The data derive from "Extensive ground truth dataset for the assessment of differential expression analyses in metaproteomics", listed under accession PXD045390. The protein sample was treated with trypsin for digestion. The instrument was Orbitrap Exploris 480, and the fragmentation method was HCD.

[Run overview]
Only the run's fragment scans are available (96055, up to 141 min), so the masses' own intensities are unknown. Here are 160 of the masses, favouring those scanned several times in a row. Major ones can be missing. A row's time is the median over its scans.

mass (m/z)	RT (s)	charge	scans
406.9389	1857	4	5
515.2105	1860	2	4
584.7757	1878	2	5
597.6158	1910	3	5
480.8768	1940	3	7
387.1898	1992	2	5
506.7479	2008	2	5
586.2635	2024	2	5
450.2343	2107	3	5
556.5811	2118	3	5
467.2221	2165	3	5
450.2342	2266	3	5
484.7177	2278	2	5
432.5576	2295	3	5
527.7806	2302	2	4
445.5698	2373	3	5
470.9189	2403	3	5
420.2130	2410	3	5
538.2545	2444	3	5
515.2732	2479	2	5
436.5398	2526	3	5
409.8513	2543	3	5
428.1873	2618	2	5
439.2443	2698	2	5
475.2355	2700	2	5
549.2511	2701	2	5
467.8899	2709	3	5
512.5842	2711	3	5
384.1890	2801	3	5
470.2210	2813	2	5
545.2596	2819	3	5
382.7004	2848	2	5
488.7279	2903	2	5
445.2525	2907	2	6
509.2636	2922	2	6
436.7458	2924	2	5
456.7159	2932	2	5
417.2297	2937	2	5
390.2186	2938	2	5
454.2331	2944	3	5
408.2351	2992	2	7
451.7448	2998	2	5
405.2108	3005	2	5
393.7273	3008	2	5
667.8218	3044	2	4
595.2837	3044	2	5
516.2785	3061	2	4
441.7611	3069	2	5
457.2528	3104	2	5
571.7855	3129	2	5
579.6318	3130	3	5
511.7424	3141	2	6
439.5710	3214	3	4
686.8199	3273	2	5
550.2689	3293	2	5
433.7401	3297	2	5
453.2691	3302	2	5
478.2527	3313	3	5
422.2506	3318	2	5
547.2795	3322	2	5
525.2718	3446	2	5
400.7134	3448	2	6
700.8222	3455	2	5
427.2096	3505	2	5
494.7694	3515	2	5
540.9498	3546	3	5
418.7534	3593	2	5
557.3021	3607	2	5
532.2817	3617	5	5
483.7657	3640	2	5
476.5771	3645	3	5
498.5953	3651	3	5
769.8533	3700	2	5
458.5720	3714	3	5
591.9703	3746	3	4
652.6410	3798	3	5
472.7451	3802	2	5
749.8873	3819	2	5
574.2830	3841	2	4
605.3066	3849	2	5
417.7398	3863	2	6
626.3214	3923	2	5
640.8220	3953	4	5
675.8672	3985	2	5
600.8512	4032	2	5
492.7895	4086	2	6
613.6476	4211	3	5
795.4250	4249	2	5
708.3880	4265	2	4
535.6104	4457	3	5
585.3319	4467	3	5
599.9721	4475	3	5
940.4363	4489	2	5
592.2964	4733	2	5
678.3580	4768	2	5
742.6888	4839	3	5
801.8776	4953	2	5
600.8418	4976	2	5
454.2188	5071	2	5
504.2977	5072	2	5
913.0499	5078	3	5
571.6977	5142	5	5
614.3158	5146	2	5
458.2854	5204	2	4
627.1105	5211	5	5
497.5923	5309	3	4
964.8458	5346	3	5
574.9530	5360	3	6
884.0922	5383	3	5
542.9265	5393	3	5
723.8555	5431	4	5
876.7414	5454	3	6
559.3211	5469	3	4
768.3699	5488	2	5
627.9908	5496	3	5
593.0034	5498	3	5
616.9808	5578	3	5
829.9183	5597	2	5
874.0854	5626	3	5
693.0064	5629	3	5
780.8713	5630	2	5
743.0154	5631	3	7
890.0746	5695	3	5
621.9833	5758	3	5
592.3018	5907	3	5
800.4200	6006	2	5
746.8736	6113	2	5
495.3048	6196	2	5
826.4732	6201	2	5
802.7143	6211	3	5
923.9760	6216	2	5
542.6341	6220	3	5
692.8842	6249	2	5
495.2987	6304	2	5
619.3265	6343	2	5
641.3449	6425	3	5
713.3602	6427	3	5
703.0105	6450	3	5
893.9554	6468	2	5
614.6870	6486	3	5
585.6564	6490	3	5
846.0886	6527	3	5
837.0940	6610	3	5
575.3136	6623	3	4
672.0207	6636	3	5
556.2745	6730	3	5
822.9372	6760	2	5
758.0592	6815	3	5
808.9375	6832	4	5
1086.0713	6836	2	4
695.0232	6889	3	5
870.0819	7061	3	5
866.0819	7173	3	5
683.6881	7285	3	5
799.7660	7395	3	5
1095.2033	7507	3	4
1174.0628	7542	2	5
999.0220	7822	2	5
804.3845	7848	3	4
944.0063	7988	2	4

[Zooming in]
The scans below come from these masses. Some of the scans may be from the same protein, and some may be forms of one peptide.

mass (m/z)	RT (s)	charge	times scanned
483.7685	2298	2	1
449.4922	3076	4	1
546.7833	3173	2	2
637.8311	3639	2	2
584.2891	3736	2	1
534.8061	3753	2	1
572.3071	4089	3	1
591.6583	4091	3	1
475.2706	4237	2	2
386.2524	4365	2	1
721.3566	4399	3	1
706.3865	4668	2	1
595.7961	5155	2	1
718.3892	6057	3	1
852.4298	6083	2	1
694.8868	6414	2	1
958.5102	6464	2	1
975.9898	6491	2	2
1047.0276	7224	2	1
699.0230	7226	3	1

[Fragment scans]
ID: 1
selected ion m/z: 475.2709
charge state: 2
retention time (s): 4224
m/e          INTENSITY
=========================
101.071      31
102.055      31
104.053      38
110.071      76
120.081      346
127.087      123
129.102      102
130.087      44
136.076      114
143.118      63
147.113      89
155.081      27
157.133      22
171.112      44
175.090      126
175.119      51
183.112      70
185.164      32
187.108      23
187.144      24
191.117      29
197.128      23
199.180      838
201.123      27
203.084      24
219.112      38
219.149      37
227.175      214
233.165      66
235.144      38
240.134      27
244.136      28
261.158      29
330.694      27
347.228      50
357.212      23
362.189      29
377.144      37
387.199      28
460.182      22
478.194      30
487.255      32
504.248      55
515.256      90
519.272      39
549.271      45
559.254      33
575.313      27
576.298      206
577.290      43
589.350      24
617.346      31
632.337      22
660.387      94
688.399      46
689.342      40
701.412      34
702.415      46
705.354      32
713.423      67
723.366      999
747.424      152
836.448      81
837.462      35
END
Peak labels:
  120.081 immonium F
  129.102 y1-H2O
  130.087 y1-NH3
  147.113 y1
  183.112 int. TV-H2O
  199.180 a2
  201.123 int. TV
  227.175 b2
  233.165 int. IF-CO
  261.158 int. IF
  347.228 y3
  362.189 y7++
  377.144 int. FGGD
  519.272 y5
  576.298 y6
  705.354 y7-H2O
  723.366 y7
  836.448 y8
Peptide: LIFGGDTVK
Conf.: 0.99
From: Solute-binding component of ABC transporter (RL2659, Q1MFX6, Rhizobium johnstonii)

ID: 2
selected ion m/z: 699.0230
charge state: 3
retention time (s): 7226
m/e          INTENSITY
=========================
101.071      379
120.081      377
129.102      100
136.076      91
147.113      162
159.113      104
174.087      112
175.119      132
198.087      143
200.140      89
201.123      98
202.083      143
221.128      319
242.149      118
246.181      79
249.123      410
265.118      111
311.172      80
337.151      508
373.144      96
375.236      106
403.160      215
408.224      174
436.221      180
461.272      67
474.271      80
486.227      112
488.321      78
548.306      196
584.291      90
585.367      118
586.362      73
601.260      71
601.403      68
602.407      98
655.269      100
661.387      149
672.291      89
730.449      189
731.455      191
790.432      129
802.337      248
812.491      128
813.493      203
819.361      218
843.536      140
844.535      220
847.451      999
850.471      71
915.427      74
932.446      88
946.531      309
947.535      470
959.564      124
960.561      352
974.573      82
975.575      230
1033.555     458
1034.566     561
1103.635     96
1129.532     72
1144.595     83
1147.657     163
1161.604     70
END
Peak labels:
  101.071 immonium Q
  120.081 immonium F
  129.102 y1-H2O
  147.113 y1
  174.087 a2
  202.083 b2
  246.181 y2
  373.144 b4
  461.272 y4
  486.227 b5
  548.306 y5
  601.260 b6
  655.269 b7-NH3
  661.387 y6
  672.291 b7
  790.432 y7
  802.337 b8-NH3
  819.361 b8
  847.451 y8
  915.427 b9-NH3
  932.446 b9
  946.531 y9
  947.535 y9 13C
  1033.555 y10
  1034.566 y10 13C
  1129.532 b11-H2O
  1144.595 y11-NH3
  1161.604 y11
Peptide: NSGNIDAFLQSVGELSNTVK isolated at M+2
Conf.: 0.99
From: Solute-binding component of ABC transporter (RL2659, Q1MFX6, Rhizobium johnstonii)

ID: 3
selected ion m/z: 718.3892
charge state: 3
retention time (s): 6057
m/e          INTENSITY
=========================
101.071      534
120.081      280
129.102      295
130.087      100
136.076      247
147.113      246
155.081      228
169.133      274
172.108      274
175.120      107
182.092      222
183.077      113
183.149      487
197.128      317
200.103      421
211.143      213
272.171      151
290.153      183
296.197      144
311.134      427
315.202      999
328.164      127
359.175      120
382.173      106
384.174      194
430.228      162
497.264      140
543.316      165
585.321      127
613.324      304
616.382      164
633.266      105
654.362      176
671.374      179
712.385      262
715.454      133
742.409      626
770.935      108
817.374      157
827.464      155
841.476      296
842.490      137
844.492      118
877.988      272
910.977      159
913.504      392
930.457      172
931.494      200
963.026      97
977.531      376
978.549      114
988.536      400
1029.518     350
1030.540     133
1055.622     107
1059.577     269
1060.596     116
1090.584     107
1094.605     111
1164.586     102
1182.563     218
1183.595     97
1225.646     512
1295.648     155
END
Peak labels:
  101.071 a1
  129.102 y1-H2O
  130.087 y1-NH3
  147.113 y1
  172.108 a2
  182.092 b2-H2O
  183.077 b2-NH3
  200.103 b2
  311.134 b3-NH3
  315.202 y3
  328.164 b3
  382.173 b4-NH3
  430.228 y4
  543.316 y5
  613.324 b6
  671.374 y6
  712.385 parent-H2O+++
  742.409 y7
  827.464 y15++
  841.476 y8
  877.988 y16++
  910.977 b17-H2O++
  913.504 y17++
  977.531 y18++
  1055.622 y10
  1182.563 b11-NH3
  1295.648 b12-NH3
Peptide: QAQATLDRVDTLVAQIDPAK
Conf.: 0.99
From: Solute-binding component of ABC transporter (RL2659, Q1MFX6, Rhizobium johnstonii)

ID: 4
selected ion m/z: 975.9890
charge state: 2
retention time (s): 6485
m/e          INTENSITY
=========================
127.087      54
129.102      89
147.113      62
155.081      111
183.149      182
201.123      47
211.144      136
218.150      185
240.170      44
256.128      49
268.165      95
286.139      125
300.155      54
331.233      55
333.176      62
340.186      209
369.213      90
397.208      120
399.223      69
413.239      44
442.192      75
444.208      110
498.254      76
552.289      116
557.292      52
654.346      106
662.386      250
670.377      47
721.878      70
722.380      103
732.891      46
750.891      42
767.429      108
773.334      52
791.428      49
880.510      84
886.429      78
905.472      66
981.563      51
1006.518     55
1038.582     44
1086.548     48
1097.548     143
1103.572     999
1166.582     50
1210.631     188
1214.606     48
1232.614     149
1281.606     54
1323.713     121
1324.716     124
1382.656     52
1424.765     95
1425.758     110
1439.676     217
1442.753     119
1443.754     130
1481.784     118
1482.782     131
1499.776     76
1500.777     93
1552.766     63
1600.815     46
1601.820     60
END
Peak labels:
  286.139 b3
  399.223 b4
  670.377 b7
  1166.582 y10
  1281.606 y11
  1382.656 y12
  1439.676 y13
  1552.766 y14
Peptide: VDALLGTDNTQSLFTEAR
Conf.: 0.90
From: Solute-binding component of ABC transporter (RL2659, Q1MFX6, Rhizobium johnstonii)

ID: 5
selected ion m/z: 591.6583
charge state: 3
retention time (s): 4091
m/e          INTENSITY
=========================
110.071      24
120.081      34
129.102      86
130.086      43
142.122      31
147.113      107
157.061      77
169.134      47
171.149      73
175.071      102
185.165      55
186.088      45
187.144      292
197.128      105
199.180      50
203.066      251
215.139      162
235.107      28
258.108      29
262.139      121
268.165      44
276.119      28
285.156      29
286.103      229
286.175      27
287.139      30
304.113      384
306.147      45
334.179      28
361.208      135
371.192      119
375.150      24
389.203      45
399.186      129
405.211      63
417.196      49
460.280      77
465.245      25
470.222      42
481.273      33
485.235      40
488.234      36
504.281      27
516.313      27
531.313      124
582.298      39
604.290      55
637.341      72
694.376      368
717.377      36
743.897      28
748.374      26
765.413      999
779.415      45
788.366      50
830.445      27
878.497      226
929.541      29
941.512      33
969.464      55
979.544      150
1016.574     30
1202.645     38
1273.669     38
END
Peak labels:
  129.102 y1-H2O
  130.086 y1-NH3
  147.113 y1
  187.144 a2
  197.128 b2-H2O
  215.139 b2
  268.165 b3-H2O
  286.175 b3
  481.273 b5-H2O
  516.313 y5
  637.341 y13++
  743.897 y15++
  779.415 y16++
  929.541 y9
  1016.574 y10
  1202.645 y12
  1273.669 y13
Peptide: ITANVADASGDLKGAIQK isolated at M+1
Conf.: 0.90
Apparently also in the isolation window: SDTIAYAVVDK (2+), giving b2 203.066, y2 262.139, b3 304.113, y3 361.208, b4 417.196, y4 460.280, b5 488.234, y5 531.313, y6 694.376, y7 765.413, y8 878.497, y9 979.544

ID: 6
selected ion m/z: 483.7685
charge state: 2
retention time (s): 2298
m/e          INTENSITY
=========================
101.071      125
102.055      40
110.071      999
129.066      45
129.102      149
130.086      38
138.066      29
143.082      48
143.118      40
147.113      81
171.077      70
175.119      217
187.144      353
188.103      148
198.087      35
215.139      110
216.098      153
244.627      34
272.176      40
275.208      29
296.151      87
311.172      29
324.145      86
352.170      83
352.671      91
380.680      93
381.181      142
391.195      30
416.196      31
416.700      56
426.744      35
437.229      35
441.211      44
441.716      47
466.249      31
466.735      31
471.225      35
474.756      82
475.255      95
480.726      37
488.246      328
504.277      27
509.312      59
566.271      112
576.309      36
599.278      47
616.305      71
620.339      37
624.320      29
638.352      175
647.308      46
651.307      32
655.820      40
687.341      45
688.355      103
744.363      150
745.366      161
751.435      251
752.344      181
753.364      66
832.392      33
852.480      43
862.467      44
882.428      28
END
Peak labels:
  102.055 immonium E
  129.102 y1-H2O
  130.086 y1-NH3
  147.113 y1
  188.103 a2
  198.087 b2-H2O
  216.098 b2
  275.208 y2
  311.172 b3-H2O
  426.744 y7++
  474.756 parent-H2O++
  475.255 parent-NH3++
  509.312 y4
  620.339 y5-H2O
  638.352 y5
  751.435 y6
  852.480 y7
Peptide: NTLESFKK
Conf.: 0.99
From: Solute-binding component of ABC transporter (RL2659, Q1MFX6, Rhizobium johnstonii)
Apparently also in the isolation window: HWIEHGAQPTDR (3+), giving y1 175.119, b2 324.145, y3 391.195, b3 437.229, y4 488.246, b4 566.271, y5 616.305, y6 687.341, y7 744.363

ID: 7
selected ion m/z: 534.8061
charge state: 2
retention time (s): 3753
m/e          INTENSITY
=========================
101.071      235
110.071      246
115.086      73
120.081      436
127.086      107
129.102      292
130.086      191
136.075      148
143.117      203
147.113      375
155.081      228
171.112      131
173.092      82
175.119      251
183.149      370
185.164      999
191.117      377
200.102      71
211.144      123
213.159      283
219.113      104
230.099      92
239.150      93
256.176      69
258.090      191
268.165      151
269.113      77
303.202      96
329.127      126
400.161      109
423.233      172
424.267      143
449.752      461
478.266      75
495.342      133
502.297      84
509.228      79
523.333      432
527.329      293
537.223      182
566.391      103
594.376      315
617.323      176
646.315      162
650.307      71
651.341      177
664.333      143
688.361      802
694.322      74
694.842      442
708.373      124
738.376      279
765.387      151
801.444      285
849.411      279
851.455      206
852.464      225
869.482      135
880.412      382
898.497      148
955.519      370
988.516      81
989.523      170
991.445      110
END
Peak labels:
  101.071 immonium Q
  129.102 y1-H2O
  130.086 y1-NH3
  143.117 a2
  147.113 y1
  171.112 b2
  268.165 b3
  449.752 y8++
  478.266 y9++
  502.297 y4
  617.323 y5
  664.333 b7-NH3
  688.361 y6
  801.444 y7
  898.497 y8
  955.519 y9
Peptide: IGPIADNLQK
Conf.: 0.99
From: Solute-binding component of ABC transporter (RL2659, Q1MFX6, Rhizobium johnstonii)
Apparently also in the isolation window: VLPC(+57.02)AAHLSGQYGVK (3+), giving b2 213.159, y3 303.202, y6 651.341, y7 738.376, y8 851.455, y9 988.516

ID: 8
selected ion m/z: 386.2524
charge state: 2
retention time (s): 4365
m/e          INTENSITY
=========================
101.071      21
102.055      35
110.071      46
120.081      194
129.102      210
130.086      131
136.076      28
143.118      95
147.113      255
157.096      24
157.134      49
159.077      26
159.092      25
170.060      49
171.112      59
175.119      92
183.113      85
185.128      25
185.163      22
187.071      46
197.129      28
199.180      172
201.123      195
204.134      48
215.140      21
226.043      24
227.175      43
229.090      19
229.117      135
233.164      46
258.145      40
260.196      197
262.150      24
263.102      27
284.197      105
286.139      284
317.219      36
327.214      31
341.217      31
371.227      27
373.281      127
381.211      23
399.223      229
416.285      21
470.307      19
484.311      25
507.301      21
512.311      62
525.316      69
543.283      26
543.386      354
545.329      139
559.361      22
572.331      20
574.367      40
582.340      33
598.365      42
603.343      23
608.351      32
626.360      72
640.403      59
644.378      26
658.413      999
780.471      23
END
Peak labels:
  129.102 y1-H2O
  130.086 y1-NH3
  143.118 int. GI-CO
  147.113 y1
  171.112 int. GI
  199.180 int. IL-CO
  201.123 a2
  227.175 int. IL
  229.117 b2
  258.145 a3
  260.196 y2
  284.197 int. GIL
  286.139 b3
  371.227 a4
  373.281 y3
  381.211 b4-H2O
  399.223 b4
  484.311 a5
  512.311 b5
  543.386 y5
  640.403 y6-H2O
  658.413 y6
Peptide: IDGILIK
Conf.: 0.85
From: Solute-binding component of ABC transporter (RL2659, Q1MFX6, Rhizobium johnstonii)

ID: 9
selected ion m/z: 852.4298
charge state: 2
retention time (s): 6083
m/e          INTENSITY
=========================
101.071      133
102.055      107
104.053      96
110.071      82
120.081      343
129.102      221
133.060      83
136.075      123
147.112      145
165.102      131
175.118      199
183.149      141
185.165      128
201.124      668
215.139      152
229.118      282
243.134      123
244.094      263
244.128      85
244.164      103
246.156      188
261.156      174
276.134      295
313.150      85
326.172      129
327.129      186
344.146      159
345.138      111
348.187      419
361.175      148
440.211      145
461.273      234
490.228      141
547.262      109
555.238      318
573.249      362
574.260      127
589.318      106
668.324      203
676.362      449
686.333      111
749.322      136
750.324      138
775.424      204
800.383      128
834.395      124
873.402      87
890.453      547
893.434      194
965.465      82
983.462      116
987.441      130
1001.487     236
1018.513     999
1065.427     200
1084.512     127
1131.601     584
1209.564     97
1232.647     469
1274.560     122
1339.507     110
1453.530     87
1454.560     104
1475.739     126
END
Peak labels:
  101.071 immonium Q
  129.102 y1-H2O
  147.112 y1
  201.124 a2
  215.139 int. TI
  229.118 b2
  244.094 int. DQ
  244.128 y2-NH3
  261.156 y2
  327.129 int. DQT-H2O
  344.146 b3
  345.138 int. DQT
  348.187 y3
  461.273 y4
  555.238 b5-H2O
  573.249 b5
  668.324 b6-H2O
  676.362 y6
  686.333 b6
  775.424 y7
  890.453 y8
  1001.487 y9-NH3
  1018.513 y9
  1131.601 y10
  1232.647 y11
  1475.739 y13
Peptide: DIDQTIQDVSQLSNK
Conf.: 0.99
From: Solute-binding component of ABC transporter (RL2659, Q1MFX6, Rhizobium johnstonii)

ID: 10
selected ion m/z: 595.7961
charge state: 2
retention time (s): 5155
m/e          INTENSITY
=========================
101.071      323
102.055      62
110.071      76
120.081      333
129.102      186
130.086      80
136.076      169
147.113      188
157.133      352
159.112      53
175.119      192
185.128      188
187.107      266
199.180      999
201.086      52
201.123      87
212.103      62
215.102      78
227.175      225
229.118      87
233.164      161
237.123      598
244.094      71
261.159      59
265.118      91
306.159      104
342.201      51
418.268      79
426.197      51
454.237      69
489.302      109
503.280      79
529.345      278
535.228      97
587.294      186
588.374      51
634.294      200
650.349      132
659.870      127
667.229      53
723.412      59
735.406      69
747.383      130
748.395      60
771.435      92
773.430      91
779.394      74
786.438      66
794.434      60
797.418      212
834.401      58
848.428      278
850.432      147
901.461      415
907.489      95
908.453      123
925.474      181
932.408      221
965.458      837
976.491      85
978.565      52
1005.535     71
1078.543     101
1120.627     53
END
Peak labels:
  101.071 immonium Q
  175.119 y1
  187.107 a2
  215.102 b2
  306.159 y2
  426.197 b4-H2O
  535.228 y4
  634.294 y5
  747.383 y6
  848.428 y7
  976.491 y8
Peptide: DVQTLVNDMR
Conf.: 0.90
From: Solute-binding component of ABC transporter (RL2659, Q1MFX6, Rhizobium johnstonii)

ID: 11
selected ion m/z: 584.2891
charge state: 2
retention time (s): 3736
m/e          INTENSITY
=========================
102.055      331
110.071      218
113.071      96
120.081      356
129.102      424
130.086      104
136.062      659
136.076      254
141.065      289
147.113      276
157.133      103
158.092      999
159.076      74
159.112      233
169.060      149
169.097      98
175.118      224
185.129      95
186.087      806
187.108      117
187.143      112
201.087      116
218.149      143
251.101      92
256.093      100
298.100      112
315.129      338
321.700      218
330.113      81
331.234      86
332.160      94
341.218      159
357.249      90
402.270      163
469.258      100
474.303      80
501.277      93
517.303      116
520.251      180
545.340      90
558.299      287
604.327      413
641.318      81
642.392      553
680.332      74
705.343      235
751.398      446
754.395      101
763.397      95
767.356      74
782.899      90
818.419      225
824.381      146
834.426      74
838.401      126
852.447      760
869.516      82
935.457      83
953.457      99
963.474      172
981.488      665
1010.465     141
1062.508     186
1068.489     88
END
Peak labels:
  102.055 immonium E
  120.081 immonium F
  129.102 y1-H2O
  130.086 y1-NH3
  147.113 y1
  157.133 int. AL-CO
  158.092 a2
  169.060 b2-NH3
  185.129 int. AL
  186.087 b2
  201.087 int. AE
  218.149 y2
  298.100 b3-NH3
  315.129 b3
  331.234 y3
  402.270 y4
  517.303 y5
  604.327 y6
  751.398 y7
  834.426 y8-H2O
  852.447 y8
  963.474 y9-H2O
  981.488 y9
Peptide: NAETFSDALAK isolated at M+1
Conf.: 0.99
From: Solute-binding component of ABC transporter (RL2659, Q1MFX6, Rhizobium johnstonii)

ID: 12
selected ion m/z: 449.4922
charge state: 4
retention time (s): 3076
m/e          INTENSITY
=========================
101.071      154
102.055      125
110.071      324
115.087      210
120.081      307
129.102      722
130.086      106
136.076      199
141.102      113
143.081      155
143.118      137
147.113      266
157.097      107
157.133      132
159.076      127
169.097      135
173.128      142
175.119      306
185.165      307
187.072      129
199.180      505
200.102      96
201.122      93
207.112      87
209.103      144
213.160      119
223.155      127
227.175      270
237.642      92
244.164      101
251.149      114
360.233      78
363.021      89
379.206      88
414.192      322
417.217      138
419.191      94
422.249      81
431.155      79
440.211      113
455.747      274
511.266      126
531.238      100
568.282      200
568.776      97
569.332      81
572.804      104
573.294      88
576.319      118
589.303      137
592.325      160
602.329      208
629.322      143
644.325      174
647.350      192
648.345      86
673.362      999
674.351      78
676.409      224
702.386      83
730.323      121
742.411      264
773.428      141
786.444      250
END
Peak labels:
  101.071 immonium Q
  102.055 immonium E
  110.071 immonium H
  169.097 b2-NH3
  175.119 y1
  237.642 y4++
  360.233 y3
  379.206 b7++
  422.249 y11+++
  455.747 y8++
  511.266 y9-NH3++
  531.238 b5
  576.319 y10++
  589.303 y5
  644.325 b6
  702.386 y6
  773.428 y7
Peptide: KGEESILQHAIDNGKR
Conf.: 0.99
From: Solute-binding component of ABC transporter (RL2659, Q1MFX6, Rhizobium johnstonii)

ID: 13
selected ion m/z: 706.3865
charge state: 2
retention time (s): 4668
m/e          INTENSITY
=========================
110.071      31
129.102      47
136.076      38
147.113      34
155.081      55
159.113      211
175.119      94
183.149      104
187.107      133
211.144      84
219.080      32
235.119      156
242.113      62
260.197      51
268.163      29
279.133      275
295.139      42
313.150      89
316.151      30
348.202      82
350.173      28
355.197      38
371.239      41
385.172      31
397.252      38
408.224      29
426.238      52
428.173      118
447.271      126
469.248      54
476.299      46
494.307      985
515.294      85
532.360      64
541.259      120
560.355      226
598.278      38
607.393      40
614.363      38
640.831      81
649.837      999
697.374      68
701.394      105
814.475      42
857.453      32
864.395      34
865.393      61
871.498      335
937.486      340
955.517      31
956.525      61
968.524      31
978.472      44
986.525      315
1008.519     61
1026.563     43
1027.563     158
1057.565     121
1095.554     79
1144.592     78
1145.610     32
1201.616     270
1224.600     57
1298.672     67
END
Peak labels:
  155.081 int. PG
  159.113 int. SV-CO
  175.119 y1
  183.149 a2
  187.107 int. SV
  211.144 b2
  242.113 int. PGS
  268.163 b3
  313.150 int. PGSA
  355.197 b4
  371.239 y3
  408.224 b5-H2O
  426.238 b5
  428.173 int. PGSAN(+0.98)
  515.294 y5
  541.259 b6
  598.278 b7
  614.363 y6
  640.831 y14-H2O++
  649.837 y14++
  697.374 parent-H2O++
  701.394 y7
  814.475 y8
  871.498 y9
  968.524 y10-H2O
  986.525 y10
  1057.565 y11
  1144.592 y12
  1201.616 y13
  1298.672 y14
Peptide: IPGSAN(+0.98)GLSVGSPVR
Conf.: 0.90
From: Solute-binding component of ABC transporter (RL2659, Q1MFX6, Rhizobium johnstonii)

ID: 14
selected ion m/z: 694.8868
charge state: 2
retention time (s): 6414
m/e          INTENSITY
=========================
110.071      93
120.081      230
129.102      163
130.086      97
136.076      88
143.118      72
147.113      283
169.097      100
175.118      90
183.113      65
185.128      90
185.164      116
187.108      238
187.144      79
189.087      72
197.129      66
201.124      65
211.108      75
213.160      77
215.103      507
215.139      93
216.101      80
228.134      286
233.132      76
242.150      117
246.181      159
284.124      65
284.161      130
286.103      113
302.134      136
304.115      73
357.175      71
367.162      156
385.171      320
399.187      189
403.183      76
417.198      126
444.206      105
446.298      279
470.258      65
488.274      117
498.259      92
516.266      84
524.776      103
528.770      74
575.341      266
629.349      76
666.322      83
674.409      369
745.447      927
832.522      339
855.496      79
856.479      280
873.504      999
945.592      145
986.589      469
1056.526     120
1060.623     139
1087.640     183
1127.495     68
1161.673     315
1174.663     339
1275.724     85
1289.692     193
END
Peak labels:
  129.102 y1-H2O
  130.086 y1-NH3
  147.113 y1
  183.113 int. SL-H2O
  185.164 int. LV-CO
  187.108 a2
  187.144 int. TL-CO
  189.087 int. ST
  197.129 int. TL-H2O
  201.124 int. SL
  213.160 int. LV
  215.103 b2
  215.139 int. TL
  242.150 int. LQ
  246.181 y2
  284.124 b3-H2O
  286.103 int. DST-H2O
  302.134 b3
  304.115 int. DST
  385.171 b4-H2O
  403.183 b4
  417.198 int. DSTL
  446.298 y4
  488.274 a5
  498.259 b5-H2O
  516.266 b5
  575.341 y5
  674.409 y6
  745.447 y7
  855.496 y8-H2O
  856.479 y8-NH3
  873.504 y8
  986.589 y9
  1087.640 y10
  1174.663 y11
  1289.692 y12
Peptide: VDSTLQAVESLVK
Conf.: 0.99
From: Solute-binding component of ABC transporter (RL2659, Q1MFX6, Rhizobium johnstonii)

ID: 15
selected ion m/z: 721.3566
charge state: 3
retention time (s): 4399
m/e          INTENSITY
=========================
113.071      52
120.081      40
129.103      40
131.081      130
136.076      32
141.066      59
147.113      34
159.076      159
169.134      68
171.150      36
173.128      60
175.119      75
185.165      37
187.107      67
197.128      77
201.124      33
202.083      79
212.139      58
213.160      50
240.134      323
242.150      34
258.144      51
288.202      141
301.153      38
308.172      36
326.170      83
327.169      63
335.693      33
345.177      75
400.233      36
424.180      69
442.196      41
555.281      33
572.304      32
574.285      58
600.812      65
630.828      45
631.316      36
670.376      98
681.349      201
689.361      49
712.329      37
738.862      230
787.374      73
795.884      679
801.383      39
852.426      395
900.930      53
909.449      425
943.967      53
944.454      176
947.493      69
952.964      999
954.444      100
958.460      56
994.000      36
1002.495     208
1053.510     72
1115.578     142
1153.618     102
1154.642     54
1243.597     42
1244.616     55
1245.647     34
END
Peak labels:
  120.081 immonium F
  131.081 a2
  141.066 b2-H2O
  159.076 b2
  173.128 int. TV-CO
  175.119 y1
  187.107 int. VS
  201.124 int. TV
  202.083 int. SN
  240.134 b3-H2O
  258.144 b3
  301.153 int. VSN
  327.169 b4-H2O
  335.693 y5++
  345.177 b4
  400.233 y3
  442.196 b5-NH3
  555.281 b6-NH3
  572.304 b6
  574.285 y9++
  630.828 y10++
  670.376 y5
  681.349 y11++
  738.862 y12++
  787.374 y13-NH3++
  795.884 y13++
  852.426 y14++
  900.930 y15-NH3++
  909.449 y15++
  943.967 y16-H2O++
  944.454 y16-NH3++
  952.964 y16++
  1002.495 y17++
Peptide: GTVSNLNDTITNFDRNPQR
Conf.: 0.99
From: Solute-binding component of ABC transporter (RL2659, Q1MFX6, Rhizobium johnstonii)

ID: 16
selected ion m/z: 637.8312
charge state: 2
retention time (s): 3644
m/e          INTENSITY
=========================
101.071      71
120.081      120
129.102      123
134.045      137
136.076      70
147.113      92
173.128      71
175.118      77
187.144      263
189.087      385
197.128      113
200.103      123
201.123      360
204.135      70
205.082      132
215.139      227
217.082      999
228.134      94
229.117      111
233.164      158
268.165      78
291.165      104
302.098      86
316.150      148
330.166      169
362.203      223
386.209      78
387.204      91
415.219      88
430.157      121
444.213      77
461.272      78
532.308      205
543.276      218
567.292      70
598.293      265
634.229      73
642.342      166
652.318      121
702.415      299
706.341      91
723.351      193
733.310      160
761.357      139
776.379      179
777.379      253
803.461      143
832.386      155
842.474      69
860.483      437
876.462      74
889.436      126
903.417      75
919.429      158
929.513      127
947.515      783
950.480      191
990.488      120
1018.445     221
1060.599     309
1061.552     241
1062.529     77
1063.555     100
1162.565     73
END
Peak labels:
  129.102 y1-H2O
  147.113 y1
  187.144 a2
  197.128 b2-H2O
  215.139 b2
  268.165 b3-H2O
  415.219 y4-NH3
  776.379 y8
Peptide: ITANVADASGDLK
Conf.: 0.90
From: Solute-binding component of ABC transporter (RL2659, Q1MFX6, Rhizobium johnstonii)
Apparently also in the isolation window: VTDVQVAQDDAD (2+), giving y1 134.045, b2 201.123, y2 205.082, b3 316.150, b5 543.276, y6 634.229, b6 642.342

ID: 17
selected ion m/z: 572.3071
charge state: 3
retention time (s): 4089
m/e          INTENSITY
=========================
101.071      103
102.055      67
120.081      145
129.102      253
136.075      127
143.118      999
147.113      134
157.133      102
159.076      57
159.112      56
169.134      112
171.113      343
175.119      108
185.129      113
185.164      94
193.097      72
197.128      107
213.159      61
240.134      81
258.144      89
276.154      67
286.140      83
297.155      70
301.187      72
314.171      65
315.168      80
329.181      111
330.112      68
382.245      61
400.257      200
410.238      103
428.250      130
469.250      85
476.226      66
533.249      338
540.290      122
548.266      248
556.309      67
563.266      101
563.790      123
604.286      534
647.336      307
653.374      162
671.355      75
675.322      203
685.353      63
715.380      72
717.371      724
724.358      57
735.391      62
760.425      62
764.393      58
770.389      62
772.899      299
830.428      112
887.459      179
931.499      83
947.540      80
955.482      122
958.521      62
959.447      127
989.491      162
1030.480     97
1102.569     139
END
Peak labels:
  101.071 immonium Q
  102.055 immonium E
  129.102 y1-H2O
  143.118 a2
  147.113 y1
  171.113 b2
  258.144 a3
  276.154 y2
  286.140 b3
  315.168 y6-H2O++
  329.181 y3-H2O
  548.266 y5
  647.336 y6
  671.355 y12-NH3++
  715.380 y13++
  760.425 y7
  764.393 y14-NH3++
  772.899 y14++
  955.482 b9
  989.491 y9
  1102.569 y10
Peptide: AVDAQKIDNIVSNAEK
Conf.: 0.99
From: Solute-binding component of ABC transporter (RL2659, Q1MFX6, Rhizobium johnstonii)
Apparently also in the isolation window: VGTGIIAGGPM(+15.99)R (2+), giving y1 175.119, b5 428.250, y4 476.226, y5 533.249, y6 604.286, y7 717.371

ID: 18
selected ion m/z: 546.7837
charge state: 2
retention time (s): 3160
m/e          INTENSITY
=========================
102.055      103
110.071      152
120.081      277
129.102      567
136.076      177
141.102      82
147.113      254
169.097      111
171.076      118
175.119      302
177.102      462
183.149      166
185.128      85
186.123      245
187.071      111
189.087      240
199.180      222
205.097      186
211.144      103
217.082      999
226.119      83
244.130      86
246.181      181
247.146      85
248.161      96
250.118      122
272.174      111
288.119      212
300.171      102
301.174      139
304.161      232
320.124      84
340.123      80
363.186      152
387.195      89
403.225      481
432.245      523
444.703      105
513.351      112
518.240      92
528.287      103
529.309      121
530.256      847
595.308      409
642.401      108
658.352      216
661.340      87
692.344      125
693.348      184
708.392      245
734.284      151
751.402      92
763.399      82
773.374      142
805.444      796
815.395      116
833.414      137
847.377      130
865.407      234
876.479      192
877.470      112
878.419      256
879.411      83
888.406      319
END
Peak labels:
  129.102 y1-H2O
  136.076 immonium Y
  147.113 y1
  189.087 a2
  217.082 b2
  248.161 y2
  288.119 b3
  403.225 y7++
  432.245 y4
  595.308 y5
  708.392 y6
  805.444 y7
  876.479 y8
Peptide: TDAPIYPSTK
Conf.: 0.99
From: Solute-binding component of ABC transporter (RL2659, Q1MFX6, Rhizobium johnstonii)

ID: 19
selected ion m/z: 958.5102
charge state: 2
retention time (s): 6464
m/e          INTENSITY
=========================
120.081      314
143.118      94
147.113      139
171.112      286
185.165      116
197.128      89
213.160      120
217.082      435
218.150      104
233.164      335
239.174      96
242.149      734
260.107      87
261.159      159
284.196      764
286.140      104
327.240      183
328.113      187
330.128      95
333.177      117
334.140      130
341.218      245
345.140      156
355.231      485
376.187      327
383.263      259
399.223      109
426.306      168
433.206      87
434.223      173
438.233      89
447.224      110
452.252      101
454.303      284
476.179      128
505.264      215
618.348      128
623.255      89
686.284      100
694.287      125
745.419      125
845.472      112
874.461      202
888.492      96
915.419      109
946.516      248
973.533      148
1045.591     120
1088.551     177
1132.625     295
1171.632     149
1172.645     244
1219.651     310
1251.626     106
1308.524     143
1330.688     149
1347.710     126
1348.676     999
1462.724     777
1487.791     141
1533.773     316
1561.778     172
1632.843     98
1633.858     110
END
Peak labels:
  143.118 a2
  147.113 y1
  171.112 b2
  284.196 b3
  286.140 int. VAD
  333.177 y3
  341.218 int. NLL
  383.263 b4
  399.223 int. IVAD
  426.306 a5
  434.223 y4
  454.303 b5
  505.264 y5
  618.348 y6
  845.472 y8
  946.516 y9
  1045.591 y10
  1132.625 y11
  1219.651 y12
  1330.688 y13-NH3
  1347.710 y13
  1462.724 y14
  1533.773 y15
  1632.843 y16
  1633.858 y16 13C
Peptide: AVIVADQSSVTNLLATADK
Conf.: 0.90
From: Solute-binding component of ABC transporter (RL2659, Q1MFX6, Rhizobium johnstonii)

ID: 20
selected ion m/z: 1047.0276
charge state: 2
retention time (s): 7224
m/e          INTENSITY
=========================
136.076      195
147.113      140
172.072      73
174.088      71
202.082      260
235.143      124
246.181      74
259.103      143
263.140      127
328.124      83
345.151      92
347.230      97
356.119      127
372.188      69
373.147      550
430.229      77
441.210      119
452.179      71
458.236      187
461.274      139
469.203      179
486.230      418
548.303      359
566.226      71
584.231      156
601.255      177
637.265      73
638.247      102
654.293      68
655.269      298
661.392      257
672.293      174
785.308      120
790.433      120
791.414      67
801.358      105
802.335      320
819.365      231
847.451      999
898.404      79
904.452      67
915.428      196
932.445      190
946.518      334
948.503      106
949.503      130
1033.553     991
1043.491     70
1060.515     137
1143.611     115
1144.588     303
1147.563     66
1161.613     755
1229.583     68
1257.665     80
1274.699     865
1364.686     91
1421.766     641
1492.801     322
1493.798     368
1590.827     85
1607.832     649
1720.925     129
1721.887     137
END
Peak labels:
  147.113 y1
  172.072 int. GN
  174.088 a2
  202.082 b2
  246.181 y2
  259.103 b3
  345.151 a4
  347.230 y3
  356.119 b4-NH3
  372.188 int. SGNI
  373.147 b4
  458.236 a5
  461.274 y4
  469.203 b5-NH3
  486.230 b5
  548.303 y5
  584.231 b6-NH3
  601.255 b6
  654.293 b7-H2O
  655.269 b7-NH3
  661.392 y6
  672.293 b7
  790.433 y7
  801.358 b8-H2O
  802.335 b8-NH3
  819.365 b8
  847.451 y8
  904.452 a9
  915.428 b9-NH3
  932.445 b9
  946.518 y9
  1033.553 y10
  1043.491 b10-NH3
  1060.515 b10
  1143.611 y11-H2O
  1144.588 y11-NH3
  1161.613 y11
  1229.583 b12-NH3
  1257.665 y12-NH3
  1274.699 y12
  1421.766 y13
  1492.801 y14
  1493.798 y14 13C
  1607.832 y15
  1720.925 y16
Peptide: NSGNIDAFLQSVGELSNTVK
Conf.: 0.99
From: Solute-binding component of ABC transporter (RL2659, Q1MFX6, Rhizobium johnstonii)

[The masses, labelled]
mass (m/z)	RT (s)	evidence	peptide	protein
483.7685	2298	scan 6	NTLESFKK	Solute-binding component of ABC transporter (Q1MFX6)
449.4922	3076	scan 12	KGEESILQHAIDNGKR	Solute-binding component of ABC transporter (Q1MFX6)
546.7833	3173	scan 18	TDAPIYPSTK	Solute-binding component of ABC transporter (Q1MFX6)
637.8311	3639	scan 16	ITANVADASGDLK	Solute-binding component of ABC transporter (Q1MFX6)
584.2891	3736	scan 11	NAETFSDALAK isolated at M+1	Solute-binding component of ABC transporter (Q1MFX6)
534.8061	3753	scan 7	IGPIADNLQK	Solute-binding component of ABC transporter (Q1MFX6)
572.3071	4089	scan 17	AVDAQKIDNIVSNAEK	Solute-binding component of ABC transporter (Q1MFX6)
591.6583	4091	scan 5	ITANVADASGDLKGAIQK isolated at M+1	-
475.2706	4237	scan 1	LIFGGDTVK	Solute-binding component of ABC transporter (Q1MFX6)
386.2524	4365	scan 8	IDGILIK	Solute-binding component of ABC transporter (Q1MFX6)
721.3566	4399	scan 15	GTVSNLNDTITNFDRNPQR	Solute-binding component of ABC transporter (Q1MFX6)
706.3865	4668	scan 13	IPGSAN(+0.98)GLSVGSPVR	Solute-binding component of ABC transporter (Q1MFX6)
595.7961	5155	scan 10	DVQTLVNDMR	Solute-binding component of ABC transporter (Q1MFX6)
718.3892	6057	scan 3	QAQATLDRVDTLVAQIDPAK	Solute-binding component of ABC transporter (Q1MFX6)
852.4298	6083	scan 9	DIDQTIQDVSQLSNK	Solute-binding component of ABC transporter (Q1MFX6)
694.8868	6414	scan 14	VDSTLQAVESLVK	Solute-binding component of ABC transporter (Q1MFX6)
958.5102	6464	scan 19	AVIVADQSSVTNLLATADK	Solute-binding component of ABC transporter (Q1MFX6)
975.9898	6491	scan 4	VDALLGTDNTQSLFTEAR	Solute-binding component of ABC transporter (Q1MFX6)
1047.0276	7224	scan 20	NSGNIDAFLQSVGELSNTVK	Solute-binding component of ABC transporter (Q1MFX6)
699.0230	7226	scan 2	NSGNIDAFLQSVGELSNTVK isolated at M+2	Solute-binding component of ABC transporter (Q1MFX6)

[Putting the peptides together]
- Scans 1, 2, 3, 4, 6, 7, 8, 9, 10, 11, 12, 13, 14, 15, 16, 17, 18, 19 and 20: 18 peptides of Solute-binding component of ABC transporter (RL2659, Q1MFX6, Rhizobium johnstonii). These scans cover residues 44-58, 88-97, 118-152, 181-211, 217-258, 277-296, 331-345, 353-385, 394-403 and 411-448 of its 456 residues.